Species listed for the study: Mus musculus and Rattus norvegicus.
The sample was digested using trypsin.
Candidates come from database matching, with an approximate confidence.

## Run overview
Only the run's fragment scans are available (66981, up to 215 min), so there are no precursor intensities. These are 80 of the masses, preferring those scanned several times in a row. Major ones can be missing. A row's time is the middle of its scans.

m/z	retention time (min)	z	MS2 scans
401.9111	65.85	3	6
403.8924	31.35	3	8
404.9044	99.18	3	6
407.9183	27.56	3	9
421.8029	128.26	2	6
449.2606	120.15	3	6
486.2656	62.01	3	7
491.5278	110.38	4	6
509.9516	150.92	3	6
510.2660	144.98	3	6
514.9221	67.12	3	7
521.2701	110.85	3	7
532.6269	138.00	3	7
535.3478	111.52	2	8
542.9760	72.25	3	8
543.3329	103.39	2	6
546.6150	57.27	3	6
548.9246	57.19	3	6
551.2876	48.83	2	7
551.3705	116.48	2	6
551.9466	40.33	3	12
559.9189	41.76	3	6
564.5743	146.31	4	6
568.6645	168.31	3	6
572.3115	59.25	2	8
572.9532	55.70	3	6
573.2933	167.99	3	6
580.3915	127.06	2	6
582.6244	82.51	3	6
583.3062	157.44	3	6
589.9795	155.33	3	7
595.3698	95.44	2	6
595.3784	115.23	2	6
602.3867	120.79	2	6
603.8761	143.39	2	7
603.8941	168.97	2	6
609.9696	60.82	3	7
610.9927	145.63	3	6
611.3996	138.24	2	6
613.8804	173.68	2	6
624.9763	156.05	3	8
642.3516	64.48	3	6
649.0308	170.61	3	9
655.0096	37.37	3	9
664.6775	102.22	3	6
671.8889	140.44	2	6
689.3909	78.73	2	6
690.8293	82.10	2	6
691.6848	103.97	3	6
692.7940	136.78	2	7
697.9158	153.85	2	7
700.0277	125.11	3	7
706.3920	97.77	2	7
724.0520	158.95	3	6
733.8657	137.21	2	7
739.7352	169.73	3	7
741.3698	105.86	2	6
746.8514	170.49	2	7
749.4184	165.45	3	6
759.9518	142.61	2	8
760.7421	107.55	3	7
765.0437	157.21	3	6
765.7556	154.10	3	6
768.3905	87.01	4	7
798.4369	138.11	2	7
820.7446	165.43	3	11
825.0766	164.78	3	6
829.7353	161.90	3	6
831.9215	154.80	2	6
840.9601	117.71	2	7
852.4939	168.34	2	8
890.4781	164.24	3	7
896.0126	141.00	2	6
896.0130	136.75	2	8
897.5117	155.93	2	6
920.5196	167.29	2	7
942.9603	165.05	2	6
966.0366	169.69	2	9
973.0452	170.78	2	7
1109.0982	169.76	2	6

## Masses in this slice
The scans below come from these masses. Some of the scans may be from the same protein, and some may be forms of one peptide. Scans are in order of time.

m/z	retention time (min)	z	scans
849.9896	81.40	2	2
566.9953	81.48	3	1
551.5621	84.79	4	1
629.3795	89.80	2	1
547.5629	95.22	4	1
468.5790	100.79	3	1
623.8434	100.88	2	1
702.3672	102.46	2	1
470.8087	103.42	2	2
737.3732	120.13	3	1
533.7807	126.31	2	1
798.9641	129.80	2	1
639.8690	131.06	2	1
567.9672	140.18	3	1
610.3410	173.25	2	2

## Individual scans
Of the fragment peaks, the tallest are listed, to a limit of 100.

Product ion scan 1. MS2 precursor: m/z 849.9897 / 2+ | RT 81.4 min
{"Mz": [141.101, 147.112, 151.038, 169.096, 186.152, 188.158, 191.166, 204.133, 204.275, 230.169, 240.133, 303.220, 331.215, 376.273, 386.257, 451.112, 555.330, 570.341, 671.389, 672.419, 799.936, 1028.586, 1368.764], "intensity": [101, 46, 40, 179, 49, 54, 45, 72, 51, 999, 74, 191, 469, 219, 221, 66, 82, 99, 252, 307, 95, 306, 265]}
Annotation: 376.273 y1+ +K(tmt), 672.419 y4+ +PAQ, 1028.586 y8+, 1368.764 y12+, 331.215 b1+ +(tmt)-T, 570.341 b4+ +PAA, 671.389 b5+ +T, 303.220 a1+, 141.101 PA-CO internal, 169.096 PA internal, 240.133 PAA internal, 230.169 intact tag
Proposed peptides:
  (tmt)-TPAATPASTPAQK(tmt)	90%
Source protein: DNA repair protein XRCC1 (Xrcc1, Q9ESZ0, Rattus norvegicus)

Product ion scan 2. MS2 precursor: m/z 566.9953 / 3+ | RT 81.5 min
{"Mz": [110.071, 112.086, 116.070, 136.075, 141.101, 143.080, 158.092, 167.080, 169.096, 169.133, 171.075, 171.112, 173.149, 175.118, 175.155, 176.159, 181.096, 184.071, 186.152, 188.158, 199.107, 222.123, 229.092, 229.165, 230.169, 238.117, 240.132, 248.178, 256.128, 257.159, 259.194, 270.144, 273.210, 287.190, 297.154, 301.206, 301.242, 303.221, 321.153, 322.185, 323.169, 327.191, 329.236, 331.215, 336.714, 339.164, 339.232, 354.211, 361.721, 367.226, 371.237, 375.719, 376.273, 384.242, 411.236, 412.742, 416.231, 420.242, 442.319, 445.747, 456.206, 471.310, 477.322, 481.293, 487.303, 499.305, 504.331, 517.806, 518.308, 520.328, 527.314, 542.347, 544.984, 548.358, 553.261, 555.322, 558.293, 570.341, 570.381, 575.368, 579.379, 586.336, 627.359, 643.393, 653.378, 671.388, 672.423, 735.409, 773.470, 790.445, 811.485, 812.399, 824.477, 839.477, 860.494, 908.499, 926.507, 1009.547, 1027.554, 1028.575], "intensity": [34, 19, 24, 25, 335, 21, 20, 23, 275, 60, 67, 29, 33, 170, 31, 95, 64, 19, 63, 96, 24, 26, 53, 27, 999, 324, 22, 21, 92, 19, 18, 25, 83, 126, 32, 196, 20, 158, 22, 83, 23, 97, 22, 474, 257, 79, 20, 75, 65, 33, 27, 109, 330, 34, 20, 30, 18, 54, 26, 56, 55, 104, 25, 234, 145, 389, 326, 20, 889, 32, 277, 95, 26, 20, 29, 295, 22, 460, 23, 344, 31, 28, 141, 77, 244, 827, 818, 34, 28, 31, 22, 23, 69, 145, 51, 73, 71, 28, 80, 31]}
Same neutral mass as scan 1, at another charge and at about the same time. The peaks in common include that scan's b1+, b4+, b5+, y1+ and y4+.
Annotation: 376.273 y1+ +K(tmt), 504.331 y2+ +Q, 575.368 y3+ +A, 672.423 y4+ +P, 336.714 y4++, 773.470 y5+ +T, 860.494 y6+ +S, 331.215 b1+ +(tmt)-T, 499.305 b3+ +PA, 570.341 b4+ +A, 671.388 b5+ +T, 839.477 b7+ +PA, 926.507 b8+ +S, 1027.554 b9+ +T, 487.303 y2-NH3+, 481.293 b3-H2O+, 653.378 b5-H2O+, 908.499 b8-H2O+, 1009.547 b9-H2O+, 303.221 a1+, 471.310 a3+, 542.347 a4+, 643.393 a5+, 811.485 a7+, 141.101 PA-CO internal, 143.080 AA internal, 169.096 PA internal, 171.112 TP-CO internal, 181.096 TP-H2O internal, 199.107 TP internal, 238.117 PAS-H2O internal, 240.132 PAA internal, 256.128 PAS internal, 270.144 ATP internal, 297.154 PAQ internal, 230.169 intact tag
Proposed peptides:
  (tmt)-TPAATPASTPAQK(tmt)	99%
Source protein: DNA repair protein XRCC1 (Xrcc1, Q9ESZ0, Rattus norvegicus)

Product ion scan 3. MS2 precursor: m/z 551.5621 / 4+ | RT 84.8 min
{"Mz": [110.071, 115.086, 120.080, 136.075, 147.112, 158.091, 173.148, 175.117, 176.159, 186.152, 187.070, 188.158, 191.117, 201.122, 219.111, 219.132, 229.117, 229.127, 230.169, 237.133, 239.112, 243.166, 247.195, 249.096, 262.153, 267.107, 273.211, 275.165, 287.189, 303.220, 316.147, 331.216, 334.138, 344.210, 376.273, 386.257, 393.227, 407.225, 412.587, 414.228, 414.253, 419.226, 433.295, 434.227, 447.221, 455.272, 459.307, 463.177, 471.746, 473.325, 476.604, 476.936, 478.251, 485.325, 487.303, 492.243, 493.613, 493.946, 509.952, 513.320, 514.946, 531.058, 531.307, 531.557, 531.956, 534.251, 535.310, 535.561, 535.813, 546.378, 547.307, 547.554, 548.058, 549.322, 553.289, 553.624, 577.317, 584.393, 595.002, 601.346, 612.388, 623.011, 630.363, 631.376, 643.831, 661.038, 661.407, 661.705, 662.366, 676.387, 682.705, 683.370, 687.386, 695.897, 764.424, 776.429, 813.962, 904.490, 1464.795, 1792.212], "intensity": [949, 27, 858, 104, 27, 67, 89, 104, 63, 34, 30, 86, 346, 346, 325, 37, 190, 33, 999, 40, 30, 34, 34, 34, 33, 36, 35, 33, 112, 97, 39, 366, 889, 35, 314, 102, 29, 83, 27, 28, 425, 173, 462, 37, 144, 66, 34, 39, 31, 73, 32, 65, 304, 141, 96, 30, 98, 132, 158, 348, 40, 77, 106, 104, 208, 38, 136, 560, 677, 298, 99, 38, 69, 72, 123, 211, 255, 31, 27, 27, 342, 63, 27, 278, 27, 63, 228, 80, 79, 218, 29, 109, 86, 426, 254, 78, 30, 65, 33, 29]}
Annotation: 376.273 y1+ +K(tmt), 433.295 y2+ +G, 546.378 y3+ +L, 661.407 y4+ +D, 776.429 y5+ +D, 904.490 y6+ +Q, 631.376 y7++ +K(tmt), 695.897 y8++ +E, 764.424 y9++ +H, 509.952 y9+++, 813.962 y10++ +V, 331.216 b1+ +(tmt)-T, 478.251 b2+ +M(ox), 577.317 b3+ +V, 676.387 b4+ +V, 407.225 b5++ +H, 471.746 b6++ +E, 476.604 b8+++ +K(tmt)Q, 514.946 b9+++ +D, 553.289 b10+++ +D, 687.386 y8-NH3++, 414.253 b2-CH4SO+, 513.320 b3-CH4SO+, 612.388 b4-CH4SO+, 303.220 a1+, 549.322 a3+, 535.561 p-CH4SO++++, 547.307 p-NH3++++, 601.346 K(tmt)QD internal, 110.071 imm(H), 230.169 intact tag, 535.813 p-CH4SO++++ iso1, 547.554 p-NH3++++ iso1, 553.624 b10+++ iso1
Proposed peptides:
  (tmt)-TM(ox)VVHEK(tmt)QDDLGK(tmt)	99%
Source protein: Superoxide dismutase [Cu-Zn] (Sod1, P07632, Rattus norvegicus)

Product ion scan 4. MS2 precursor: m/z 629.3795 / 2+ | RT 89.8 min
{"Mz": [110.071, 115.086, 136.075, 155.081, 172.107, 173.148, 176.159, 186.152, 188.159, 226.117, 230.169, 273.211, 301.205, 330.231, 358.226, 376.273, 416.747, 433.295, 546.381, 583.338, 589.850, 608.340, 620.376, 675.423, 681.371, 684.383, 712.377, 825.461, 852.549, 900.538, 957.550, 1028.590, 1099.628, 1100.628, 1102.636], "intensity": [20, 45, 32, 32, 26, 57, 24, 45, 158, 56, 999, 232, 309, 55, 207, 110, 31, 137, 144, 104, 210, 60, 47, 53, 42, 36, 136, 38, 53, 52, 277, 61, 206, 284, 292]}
Annotation: 376.273 y1+ +K(tmt), 433.295 y2+ +G, 546.381 y3+ +L, 675.423 y4+ +E, 900.538 y6+ +PQ, 957.550 y7+ +G, 301.205 b1+ +(tmt)-A, 358.226 b2+ +G, 583.338 b4+ +PQ, 712.377 b5+ +E, 825.461 b6+ +L, 273.211 a1+, 330.231 a2+, 684.383 a5+, 620.376 p-H2O++, 155.081 GP internal, 226.117 PQ internal, 230.169 intact tag
Proposed peptides:
  (tmt)-AGPQELGK(tmt)	99%
Source protein: DNA repair protein XRCC1 (Xrcc1, Q9ESZ0, Rattus norvegicus)

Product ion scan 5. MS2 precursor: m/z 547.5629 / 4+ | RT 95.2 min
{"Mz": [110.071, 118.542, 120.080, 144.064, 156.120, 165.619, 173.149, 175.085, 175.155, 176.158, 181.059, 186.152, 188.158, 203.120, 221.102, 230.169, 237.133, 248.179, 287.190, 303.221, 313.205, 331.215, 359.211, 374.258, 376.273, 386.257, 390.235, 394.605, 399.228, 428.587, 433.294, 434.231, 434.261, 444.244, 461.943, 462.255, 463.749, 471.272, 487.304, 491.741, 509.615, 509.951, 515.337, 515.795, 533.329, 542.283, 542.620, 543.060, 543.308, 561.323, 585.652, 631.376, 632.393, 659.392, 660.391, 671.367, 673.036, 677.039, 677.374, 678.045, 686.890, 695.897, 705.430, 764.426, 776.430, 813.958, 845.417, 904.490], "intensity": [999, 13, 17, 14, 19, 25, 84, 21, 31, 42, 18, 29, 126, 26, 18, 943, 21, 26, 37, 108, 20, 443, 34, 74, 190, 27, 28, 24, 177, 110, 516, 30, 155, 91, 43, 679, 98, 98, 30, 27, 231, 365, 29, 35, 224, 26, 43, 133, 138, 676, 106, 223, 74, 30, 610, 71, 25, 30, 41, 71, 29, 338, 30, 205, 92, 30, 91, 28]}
Against scan 3, this peptide measures about 16.00 Da lighter. Recurring here: that scan's y2+, y5+, y6+, y7++, y8++, y9++, y9+++ and y10++. Moved by the same mass, divided by the ion's charge: that scan's b2+ to 462.255, b3+ to 561.323, b4+ to 660.391, b5++ to 399.228, b6++ to 463.749.
Annotation: 376.273 y1+ +K(tmt), 433.294 y2+ +G, 776.430 y5+ +DDL, 904.490 y6+ +Q, 631.376 y7++ +K(tmt), 695.897 y8++ +E, 764.426 y9++ +H, 509.951 y9+++, 813.958 y10++ +V, 331.215 b1+ +(tmt)-T, 462.255 b2+ +M, 561.323 b3+ +V, 660.391 b4+ +V, 399.228 b5++ +H, 463.749 b6++ +E, 428.587 b7+++ +K(tmt), 471.272 b8+++ +Q, 509.615 b9+++ +D, 585.652 b11+++ +DL, 686.890 y8-H2O++, 444.244 b2-H2O+, 303.221 a1+, 434.261 a2+, 533.329 a3+, 632.393 a4+, 543.060 p-H2O++++, 543.308 p-NH3++++, 237.133 VH internal, 487.304 EK(tmt) internal, 110.071 imm(H), 230.169 intact tag
Proposed peptides:
  (tmt)-TMVVHEK(tmt)QDDLGK(tmt)	99%
Source protein: Superoxide dismutase [Cu-Zn] (Sod1, P07632, Rattus norvegicus)

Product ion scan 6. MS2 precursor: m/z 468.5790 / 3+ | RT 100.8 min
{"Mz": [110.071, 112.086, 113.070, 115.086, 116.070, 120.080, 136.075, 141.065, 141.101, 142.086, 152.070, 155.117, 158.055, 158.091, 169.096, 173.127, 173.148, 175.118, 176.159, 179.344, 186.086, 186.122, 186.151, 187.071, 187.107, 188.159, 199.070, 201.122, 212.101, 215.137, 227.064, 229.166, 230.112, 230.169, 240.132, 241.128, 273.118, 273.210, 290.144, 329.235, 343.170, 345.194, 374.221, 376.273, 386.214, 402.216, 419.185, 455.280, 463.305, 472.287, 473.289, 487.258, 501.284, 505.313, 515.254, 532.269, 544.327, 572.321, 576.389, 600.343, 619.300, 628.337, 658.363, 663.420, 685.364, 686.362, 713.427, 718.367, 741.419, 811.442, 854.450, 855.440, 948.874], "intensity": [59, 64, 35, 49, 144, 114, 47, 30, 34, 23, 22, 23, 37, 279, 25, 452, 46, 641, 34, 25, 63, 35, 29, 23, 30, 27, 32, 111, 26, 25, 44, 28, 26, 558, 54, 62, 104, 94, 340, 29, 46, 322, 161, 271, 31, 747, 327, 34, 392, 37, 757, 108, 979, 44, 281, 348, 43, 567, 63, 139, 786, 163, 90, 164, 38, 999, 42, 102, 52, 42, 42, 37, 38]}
Annotation: 175.118 y1+ +R, 290.144 y2+ +D, 419.185 y3+ +E, 532.269 y4+ +I, 619.300 y5+ +S, 718.367 y6+ +V, 345.194 b1+ +(tmt)-D, 402.216 b2+ +G, 501.284 b3+ +V, 572.321 b4+ +A, 686.362 b5+ +N, 158.091 y1-NH3+, 273.118 y2-NH3+, 854.450 b7-H2O+, 855.440 b7-NH3+, 374.221 a2+, 473.289 a3+, 544.327 a4+, 658.363 a5+, 169.096 VS-H2O internal, 173.127 SI-CO internal, 186.086 AN internal, 187.107 VS internal, 201.122 SI internal, 112.086 imm(R-NH3), 230.169 intact tag
Proposed peptides:
  (tmt)-DGVANVSIEDR	99%
Source protein: Superoxide dismutase [Cu-Zn] (Sod1, P07632, Rattus norvegicus)

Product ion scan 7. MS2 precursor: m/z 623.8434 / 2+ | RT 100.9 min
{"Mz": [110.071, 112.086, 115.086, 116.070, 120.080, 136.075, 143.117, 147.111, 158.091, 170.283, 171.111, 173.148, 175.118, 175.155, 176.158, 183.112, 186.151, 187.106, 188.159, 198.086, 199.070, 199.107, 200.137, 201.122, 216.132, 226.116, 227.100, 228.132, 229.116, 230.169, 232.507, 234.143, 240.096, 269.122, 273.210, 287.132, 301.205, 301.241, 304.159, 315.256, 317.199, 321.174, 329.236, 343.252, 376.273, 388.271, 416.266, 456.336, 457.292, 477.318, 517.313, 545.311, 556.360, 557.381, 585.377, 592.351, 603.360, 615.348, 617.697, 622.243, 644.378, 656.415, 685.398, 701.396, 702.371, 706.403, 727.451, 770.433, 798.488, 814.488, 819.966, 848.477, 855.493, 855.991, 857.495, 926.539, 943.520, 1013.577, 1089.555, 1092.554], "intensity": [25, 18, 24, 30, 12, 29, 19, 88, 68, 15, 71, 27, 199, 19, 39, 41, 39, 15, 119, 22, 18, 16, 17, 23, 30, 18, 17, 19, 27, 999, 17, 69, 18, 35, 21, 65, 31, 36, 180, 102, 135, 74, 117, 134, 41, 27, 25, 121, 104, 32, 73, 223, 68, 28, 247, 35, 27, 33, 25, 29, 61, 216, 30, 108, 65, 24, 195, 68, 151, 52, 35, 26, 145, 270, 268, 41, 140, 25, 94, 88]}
Annotation: 175.118 y1+ +R, 304.159 y2+ +E, 702.371 y6+, 317.199 b1+ +(tmt)-S, 416.266 b2+ +V, 545.311 b3+ +E, 644.378 b4+ +V, 701.396 b5+ +G, 814.488 b6+ +L, 943.520 b7+ +E, 158.091 y1-NH3+, 287.132 y2-NH3+, 388.271 a2+, 517.313 a3+, 112.086 imm(R-NH3), 230.169 intact tag
Proposed peptides:
  (tmt)-SVEVGLEER	99%
Source protein: Adenylate cyclase type 5 (Adcy5, Q04400, Rattus norvegicus)

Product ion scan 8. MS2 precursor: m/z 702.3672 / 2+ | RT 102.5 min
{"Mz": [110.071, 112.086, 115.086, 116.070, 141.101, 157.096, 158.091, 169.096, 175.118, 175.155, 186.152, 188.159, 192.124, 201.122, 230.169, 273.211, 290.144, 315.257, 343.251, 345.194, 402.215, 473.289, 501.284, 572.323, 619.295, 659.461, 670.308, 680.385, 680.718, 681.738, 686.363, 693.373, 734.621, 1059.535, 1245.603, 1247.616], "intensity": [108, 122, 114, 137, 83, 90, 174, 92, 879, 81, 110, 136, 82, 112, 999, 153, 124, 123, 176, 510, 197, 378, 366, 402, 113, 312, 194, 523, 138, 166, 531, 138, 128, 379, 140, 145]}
Same neutral mass as scan 6, at another charge, but 2 min later. Recurring here: scan 6's b1+, b2+, b3+, b4+, b5+, y1+, y2+ and y5+.
Annotation: 175.118 y1+ +R, 290.144 y2+ +D, 619.295 y5+ +SIE, 1059.535 y10+, 345.194 b1+ +(tmt)-D, 402.215 b2+ +G, 501.284 b3+ +V, 572.323 b4+ +A, 686.363 b5+ +N, 158.091 y1-NH3+, 473.289 a3+, 157.096 GV internal, 201.122 SI internal, 112.086 imm(R-NH3), 230.169 intact tag
Proposed peptides:
  (tmt)-DGVANVSIEDR	99%
Source protein: Superoxide dismutase [Cu-Zn] (Sod1, P07632, Rattus norvegicus)

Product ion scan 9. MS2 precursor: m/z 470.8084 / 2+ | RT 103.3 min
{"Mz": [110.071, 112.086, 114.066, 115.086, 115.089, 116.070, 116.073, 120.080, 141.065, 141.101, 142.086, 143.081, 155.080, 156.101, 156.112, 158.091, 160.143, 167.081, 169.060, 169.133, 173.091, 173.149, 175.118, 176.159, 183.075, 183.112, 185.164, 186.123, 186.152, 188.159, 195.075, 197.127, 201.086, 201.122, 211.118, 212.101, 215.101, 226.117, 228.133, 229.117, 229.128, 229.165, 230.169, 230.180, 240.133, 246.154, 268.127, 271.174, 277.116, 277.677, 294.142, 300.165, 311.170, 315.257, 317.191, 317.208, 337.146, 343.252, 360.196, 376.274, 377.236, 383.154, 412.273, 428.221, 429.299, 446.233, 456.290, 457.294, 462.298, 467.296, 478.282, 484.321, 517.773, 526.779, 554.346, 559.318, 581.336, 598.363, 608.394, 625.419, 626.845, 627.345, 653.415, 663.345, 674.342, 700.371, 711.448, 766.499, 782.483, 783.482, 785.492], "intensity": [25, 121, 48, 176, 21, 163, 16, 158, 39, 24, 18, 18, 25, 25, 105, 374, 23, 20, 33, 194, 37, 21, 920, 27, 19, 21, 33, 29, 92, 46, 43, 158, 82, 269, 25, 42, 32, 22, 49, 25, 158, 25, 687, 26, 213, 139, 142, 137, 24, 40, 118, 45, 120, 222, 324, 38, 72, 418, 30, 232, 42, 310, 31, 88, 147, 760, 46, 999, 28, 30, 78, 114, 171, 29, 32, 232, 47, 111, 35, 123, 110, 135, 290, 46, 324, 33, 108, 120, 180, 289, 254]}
Annotation: -
Proposed peptides: no confident match

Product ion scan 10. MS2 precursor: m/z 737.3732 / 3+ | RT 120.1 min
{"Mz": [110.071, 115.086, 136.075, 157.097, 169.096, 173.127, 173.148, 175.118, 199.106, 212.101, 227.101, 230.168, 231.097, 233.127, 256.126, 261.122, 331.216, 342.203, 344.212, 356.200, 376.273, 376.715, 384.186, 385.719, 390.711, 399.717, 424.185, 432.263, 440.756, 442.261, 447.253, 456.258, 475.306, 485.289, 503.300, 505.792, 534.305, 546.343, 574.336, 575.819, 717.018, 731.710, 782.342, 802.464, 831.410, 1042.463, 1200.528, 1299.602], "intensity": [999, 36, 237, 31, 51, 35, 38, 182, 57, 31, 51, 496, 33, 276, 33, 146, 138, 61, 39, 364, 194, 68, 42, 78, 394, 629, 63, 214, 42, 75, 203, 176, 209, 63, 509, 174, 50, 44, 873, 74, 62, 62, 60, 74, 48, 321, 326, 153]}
Annotation: 175.118 y1+ +R, 782.342 y6+, 1042.463 y8+ +PY, 1200.528 y10+ +GT, 1299.602 y11+ +V, 331.216 b1+ +(tmt)-T, 432.263 b2+ +T, 503.300 b3+ +A, 574.336 b4+ +A, 356.200 b5++ +H, 399.717 b6++ +S, 456.258 b7++ +L, 505.792 b8++ +V, 534.305 b9++ +G, 384.186 y3-NH3+, 485.289 b3-H2O+, 390.711 b6-H2O++, 447.253 b7-H2O++, 575.819 b10-H2O++, 475.306 a3+, 546.343 a4+, 157.097 VG internal, 199.106 TP internal, 227.101 PE internal, 233.127 PY-CO internal, 256.126 GTP internal, 261.122 PY internal, 424.185 PYY internal, 110.071 imm(H), 136.075 imm(Y), 230.168 intact tag
Proposed peptides:
  (tmt)-TTAAHSLVGTPYYMSPER	99%
Source protein: Serine/threonine-protein kinase Nek6 (Nek6, P59895, Rattus norvegicus) (or a close relative)

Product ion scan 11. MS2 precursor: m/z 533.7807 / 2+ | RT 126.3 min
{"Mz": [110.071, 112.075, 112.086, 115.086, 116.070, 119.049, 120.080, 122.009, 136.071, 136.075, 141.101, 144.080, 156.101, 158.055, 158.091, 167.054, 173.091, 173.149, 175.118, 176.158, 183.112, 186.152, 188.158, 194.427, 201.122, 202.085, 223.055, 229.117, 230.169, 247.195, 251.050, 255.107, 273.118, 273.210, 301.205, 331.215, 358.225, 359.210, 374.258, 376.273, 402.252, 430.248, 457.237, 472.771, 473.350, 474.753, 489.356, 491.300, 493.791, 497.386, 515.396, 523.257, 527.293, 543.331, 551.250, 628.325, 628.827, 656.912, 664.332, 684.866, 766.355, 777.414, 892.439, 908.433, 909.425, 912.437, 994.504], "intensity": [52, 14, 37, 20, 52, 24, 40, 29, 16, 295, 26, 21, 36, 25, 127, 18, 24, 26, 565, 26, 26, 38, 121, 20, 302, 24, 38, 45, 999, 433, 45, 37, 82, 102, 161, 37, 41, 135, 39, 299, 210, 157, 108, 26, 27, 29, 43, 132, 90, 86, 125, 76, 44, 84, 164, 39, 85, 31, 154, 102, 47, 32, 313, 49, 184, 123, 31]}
Annotation: 175.118 y1+ +R, 766.355 y6+, 301.205 b1+ +(tmt)-A, 402.252 b2+ +T, 551.250 b3+ +C(mmts), 664.332 b4+ +L, 777.414 b5+ +L, 892.439 b6+ +D, 158.091 y1-NH3+, 273.118 y2-NH3+, 273.210 a1+, 374.258 a2+, 523.257 a3+, 112.086 imm(R-NH3), 230.169 intact tag
Proposed peptides:
  (tmt)-ATC(mmts)LLDR	98%
Source protein: Serine/threonine-protein kinase Nek6 (Nek6, P59895, Rattus norvegicus)

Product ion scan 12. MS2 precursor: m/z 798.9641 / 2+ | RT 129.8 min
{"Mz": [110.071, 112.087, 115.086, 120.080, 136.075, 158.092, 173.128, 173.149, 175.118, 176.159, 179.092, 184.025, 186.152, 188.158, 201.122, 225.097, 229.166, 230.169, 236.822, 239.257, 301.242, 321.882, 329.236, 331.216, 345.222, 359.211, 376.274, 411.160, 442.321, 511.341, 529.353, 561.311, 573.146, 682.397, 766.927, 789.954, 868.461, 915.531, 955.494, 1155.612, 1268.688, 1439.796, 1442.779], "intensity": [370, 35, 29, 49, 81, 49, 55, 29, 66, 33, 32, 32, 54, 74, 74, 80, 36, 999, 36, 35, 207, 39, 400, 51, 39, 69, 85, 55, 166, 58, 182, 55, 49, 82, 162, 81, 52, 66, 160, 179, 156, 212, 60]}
Annotation: 175.118 y1+ +R, 345.222 y3+ +IG, 682.397 y6+ +HSI, 868.461 y8+ +GE, 955.494 y9+ +S, 1155.612 y11+ +SL, 1268.688 y12+ +I, 329.236 b1+ +(tmt)-V, 442.321 b2+ +I, 529.353 b3+ +S, 915.531 b7+, 158.092 y1-NH3+, 511.341 b3-H2O+, 561.311 b9-H2O++, 301.242 a1+, 789.954 p-H2O++, 173.128 IS-CO internal, 201.122 IS internal, 225.097 HS internal, 411.160 SGEH internal, 110.071 imm(H), 112.087 imm(R-NH3), 230.169 intact tag
Proposed peptides:
  (tmt)-VISLSGEHSIIGR	99%
Source protein: Superoxide dismutase [Cu-Zn] (Sod1, P07632, Rattus norvegicus)

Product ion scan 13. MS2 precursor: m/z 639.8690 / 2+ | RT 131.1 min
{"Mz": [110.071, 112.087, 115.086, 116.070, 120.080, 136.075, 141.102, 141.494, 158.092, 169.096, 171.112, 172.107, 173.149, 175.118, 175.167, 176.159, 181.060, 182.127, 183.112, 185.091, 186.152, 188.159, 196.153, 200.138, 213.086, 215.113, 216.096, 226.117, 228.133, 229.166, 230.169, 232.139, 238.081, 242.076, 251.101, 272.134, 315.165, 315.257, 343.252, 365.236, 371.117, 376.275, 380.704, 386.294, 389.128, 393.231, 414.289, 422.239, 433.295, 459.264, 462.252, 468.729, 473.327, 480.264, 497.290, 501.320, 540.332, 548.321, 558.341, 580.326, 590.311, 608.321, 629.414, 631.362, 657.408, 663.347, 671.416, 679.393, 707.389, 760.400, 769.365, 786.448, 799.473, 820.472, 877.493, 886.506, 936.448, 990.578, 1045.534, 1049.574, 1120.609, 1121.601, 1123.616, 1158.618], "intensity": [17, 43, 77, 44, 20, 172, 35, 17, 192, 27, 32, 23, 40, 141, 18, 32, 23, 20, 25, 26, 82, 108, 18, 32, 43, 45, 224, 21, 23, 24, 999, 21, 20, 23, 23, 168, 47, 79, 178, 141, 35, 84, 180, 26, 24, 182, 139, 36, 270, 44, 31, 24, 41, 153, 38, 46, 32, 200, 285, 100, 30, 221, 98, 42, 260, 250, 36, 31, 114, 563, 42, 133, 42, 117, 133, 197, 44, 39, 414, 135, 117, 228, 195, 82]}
Annotation: 175.118 y1+ +R, 232.139 y2+ +G, 459.264 y5+ +GLG, 671.416 y7+ +VL, 799.473 y8+ +Q, 886.506 y9+ +S, 393.231 b1+ +(tmt)-Y, 480.264 b2+ +S, 608.321 b3+ +Q, 707.389 b4+ +V, 820.472 b5+ +L, 877.493 b6+ +G, 990.578 b7+ +L, 158.092 y1-NH3+, 215.113 y2-NH3+, 272.134 y3-NH3+, 462.252 b2-H2O+, 590.311 b3-H2O+, 365.236 a1+, 580.326 a3+, 679.393 a4+, 631.362 p-NH3++, 228.133 GLG internal, 315.165 SQV internal, 112.087 imm(R-NH3), 136.075 imm(Y), 230.169 intact tag
Proposed peptides:
  (tmt)-YSQVLGLGGR	99%
Source protein: DNA repair protein XRCC1 (Xrcc1, Q9ESZ0, Rattus norvegicus)

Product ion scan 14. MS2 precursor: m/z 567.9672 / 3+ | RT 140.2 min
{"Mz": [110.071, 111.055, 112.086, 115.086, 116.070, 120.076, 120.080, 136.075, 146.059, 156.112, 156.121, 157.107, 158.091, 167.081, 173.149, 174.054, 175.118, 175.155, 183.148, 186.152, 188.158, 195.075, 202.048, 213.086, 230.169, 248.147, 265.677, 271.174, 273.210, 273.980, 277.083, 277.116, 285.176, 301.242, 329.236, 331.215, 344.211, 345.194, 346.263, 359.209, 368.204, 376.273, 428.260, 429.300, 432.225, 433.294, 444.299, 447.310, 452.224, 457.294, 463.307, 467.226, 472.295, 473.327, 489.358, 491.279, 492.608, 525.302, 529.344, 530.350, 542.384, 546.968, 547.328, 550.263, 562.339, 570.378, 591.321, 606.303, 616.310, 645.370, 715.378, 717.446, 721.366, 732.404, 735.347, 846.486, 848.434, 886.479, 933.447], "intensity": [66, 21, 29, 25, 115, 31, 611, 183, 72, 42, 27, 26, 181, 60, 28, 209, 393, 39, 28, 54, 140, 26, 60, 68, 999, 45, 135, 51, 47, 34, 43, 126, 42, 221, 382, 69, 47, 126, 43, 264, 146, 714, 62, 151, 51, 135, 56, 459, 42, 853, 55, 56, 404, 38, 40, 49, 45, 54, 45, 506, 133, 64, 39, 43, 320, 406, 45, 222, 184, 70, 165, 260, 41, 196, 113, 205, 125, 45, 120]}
Annotation: 376.273 y1+ +K(tmt), 447.310 y2+ +A, 562.339 y3+ +D, 329.236 b1+ +(tmt)-V, 457.294 b2+ +Q, 570.378 b3+ +I, 717.446 b4+ +F, 846.486 b5+ +E, 645.370 y4-CH4SO+, 301.242 a1+, 429.300 a2+, 542.384 a3+, 120.080 imm(F), 230.169 intact tag
Proposed peptides:
  (tmt)-VQIFEM(ox)M(ox)DAK(tmt)	99%
Source protein: Serine/threonine-protein kinase Nek6 (Nek6, P59895, Rattus norvegicus)

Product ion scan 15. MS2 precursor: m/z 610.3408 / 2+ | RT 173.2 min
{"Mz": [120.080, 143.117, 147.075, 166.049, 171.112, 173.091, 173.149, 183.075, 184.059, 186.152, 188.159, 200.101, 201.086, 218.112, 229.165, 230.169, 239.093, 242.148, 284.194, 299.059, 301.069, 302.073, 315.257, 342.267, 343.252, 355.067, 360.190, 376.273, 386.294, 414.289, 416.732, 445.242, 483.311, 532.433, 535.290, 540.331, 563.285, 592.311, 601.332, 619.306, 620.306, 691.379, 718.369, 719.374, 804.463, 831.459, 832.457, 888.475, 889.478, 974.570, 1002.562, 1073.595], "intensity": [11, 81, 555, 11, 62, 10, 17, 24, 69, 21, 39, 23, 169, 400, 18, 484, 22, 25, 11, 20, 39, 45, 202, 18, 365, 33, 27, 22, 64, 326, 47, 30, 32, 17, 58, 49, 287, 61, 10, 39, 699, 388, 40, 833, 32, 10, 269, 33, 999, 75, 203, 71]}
Annotation: 147.075 y1+ +Q, 218.112 y2+ +A, 343.252 b1+ +(tmt)-L, 414.289 b2+ +A, 563.285 b3+ +C(mmts), 620.306 b4+ +G, 719.374 b5+ +V, 832.457 b6+ +I, 889.478 b7+ +G, 1002.562 b8+ +I, 1073.595 b9+ +A, 200.101 y2-H2O+, 201.086 y2-NH3+, 315.257 a1+, 386.294 a2+, 535.290 a3+, 592.311 a4+, 691.379 a5+, 804.463 a6+, 974.570 a8+, 601.332 p-H2O++, 143.117 IG-CO internal, 171.112 IG internal, 242.148 GIA internal, 284.194 IGI internal, 230.169 intact tag
Proposed peptides:
  (tmt)-LAC(mmts)GVIGIAQ	99%
Source protein: Superoxide dismutase [Cu-Zn] (Sod1, P07632, Rattus norvegicus)

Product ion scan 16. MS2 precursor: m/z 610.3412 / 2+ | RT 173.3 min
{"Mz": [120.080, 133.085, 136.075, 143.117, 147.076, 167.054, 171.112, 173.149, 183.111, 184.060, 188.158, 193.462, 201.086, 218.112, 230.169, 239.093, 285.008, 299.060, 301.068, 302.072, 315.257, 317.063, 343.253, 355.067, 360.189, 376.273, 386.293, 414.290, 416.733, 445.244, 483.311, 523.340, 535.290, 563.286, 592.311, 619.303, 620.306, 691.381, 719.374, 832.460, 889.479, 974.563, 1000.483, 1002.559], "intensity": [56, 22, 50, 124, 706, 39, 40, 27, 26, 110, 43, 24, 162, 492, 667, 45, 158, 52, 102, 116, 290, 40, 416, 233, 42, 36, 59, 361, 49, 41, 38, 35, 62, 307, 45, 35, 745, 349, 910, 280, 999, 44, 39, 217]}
Same precursor as scan 15 and at about the same time. Recurring here: that scan's b3+, b4+, b5+, b6+, b7+, b8+, y1+ and y2+.
Annotation: 147.076 y1+ +Q, 218.112 y2+ +A, 343.253 b1+ +(tmt)-L, 414.290 b2+ +A, 563.286 b3+ +C(mmts), 620.306 b4+ +G, 719.374 b5+ +V, 832.460 b6+ +I, 889.479 b7+ +G, 1002.559 b8+ +I, 201.086 y2-NH3+, 315.257 a1+, 386.293 a2+, 535.290 a3+, 592.311 a4+, 691.381 a5+, 974.563 a8+, 143.117 IG-CO internal, 171.112 IG internal, 230.169 intact tag
Proposed peptides:
  (tmt)-LAC(mmts)GVIGIAQ	90%
Source protein: Superoxide dismutase [Cu-Zn] (Sod1, P07632, Rattus norvegicus)

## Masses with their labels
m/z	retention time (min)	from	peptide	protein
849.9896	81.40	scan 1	(tmt)-TPAATPASTPAQK(tmt)	Xrcc1
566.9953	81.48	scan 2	(tmt)-TPAATPASTPAQK(tmt)	Xrcc1
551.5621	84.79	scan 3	(tmt)-TM(ox)VVHEK(tmt)QDDLGK(tmt)	Sod1
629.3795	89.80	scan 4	(tmt)-AGPQELGK(tmt)	Xrcc1
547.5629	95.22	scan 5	(tmt)-TMVVHEK(tmt)QDDLGK(tmt)	Sod1
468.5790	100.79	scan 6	(tmt)-DGVANVSIEDR	Sod1
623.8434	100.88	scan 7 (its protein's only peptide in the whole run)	(tmt)-SVEVGLEER	Adcy5 (rests on one peptide)
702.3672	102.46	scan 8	(tmt)-DGVANVSIEDR	Sod1
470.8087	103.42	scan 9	unassigned	-
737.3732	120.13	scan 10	(tmt)-TTAAHSLVGTPYYMSPER	Nek6 (or a close relative)
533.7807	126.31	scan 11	(tmt)-ATC(mmts)LLDR	Nek6
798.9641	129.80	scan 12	(tmt)-VISLSGEHSIIGR	Sod1
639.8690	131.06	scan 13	(tmt)-YSQVLGLGGR	Xrcc1
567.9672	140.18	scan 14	(tmt)-VQIFEM(ox)M(ox)DAK(tmt)	Nek6
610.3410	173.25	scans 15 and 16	(tmt)-LAC(mmts)GVIGIAQ	Sod1

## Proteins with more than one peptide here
- Scans 1, 2, 4 and 13: 3 peptides of DNA repair protein XRCC1 (Xrcc1, Q9ESZ0, Rattus norvegicus). These scans cover residues 281-293, 311-318 and 370-379 of its 631 residues.
- Scans 3, 5, 6, 8, 12, 15 and 16: 4 peptides of Superoxide dismutase [Cu-Zn] (Sod1, P07632, Rattus norvegicus). These scans cover residues 93-129 and 145-154 of its 154 residues.
- Scans 10, 11 and 14: 3 peptides of Serine/threonine-protein kinase Nek6 (Nek6, P59895, Rattus norvegicus). These scans cover residues 62-68, 76-85 and 201-218 of its 313 residues. 1 of the peptides could also come from a close relative.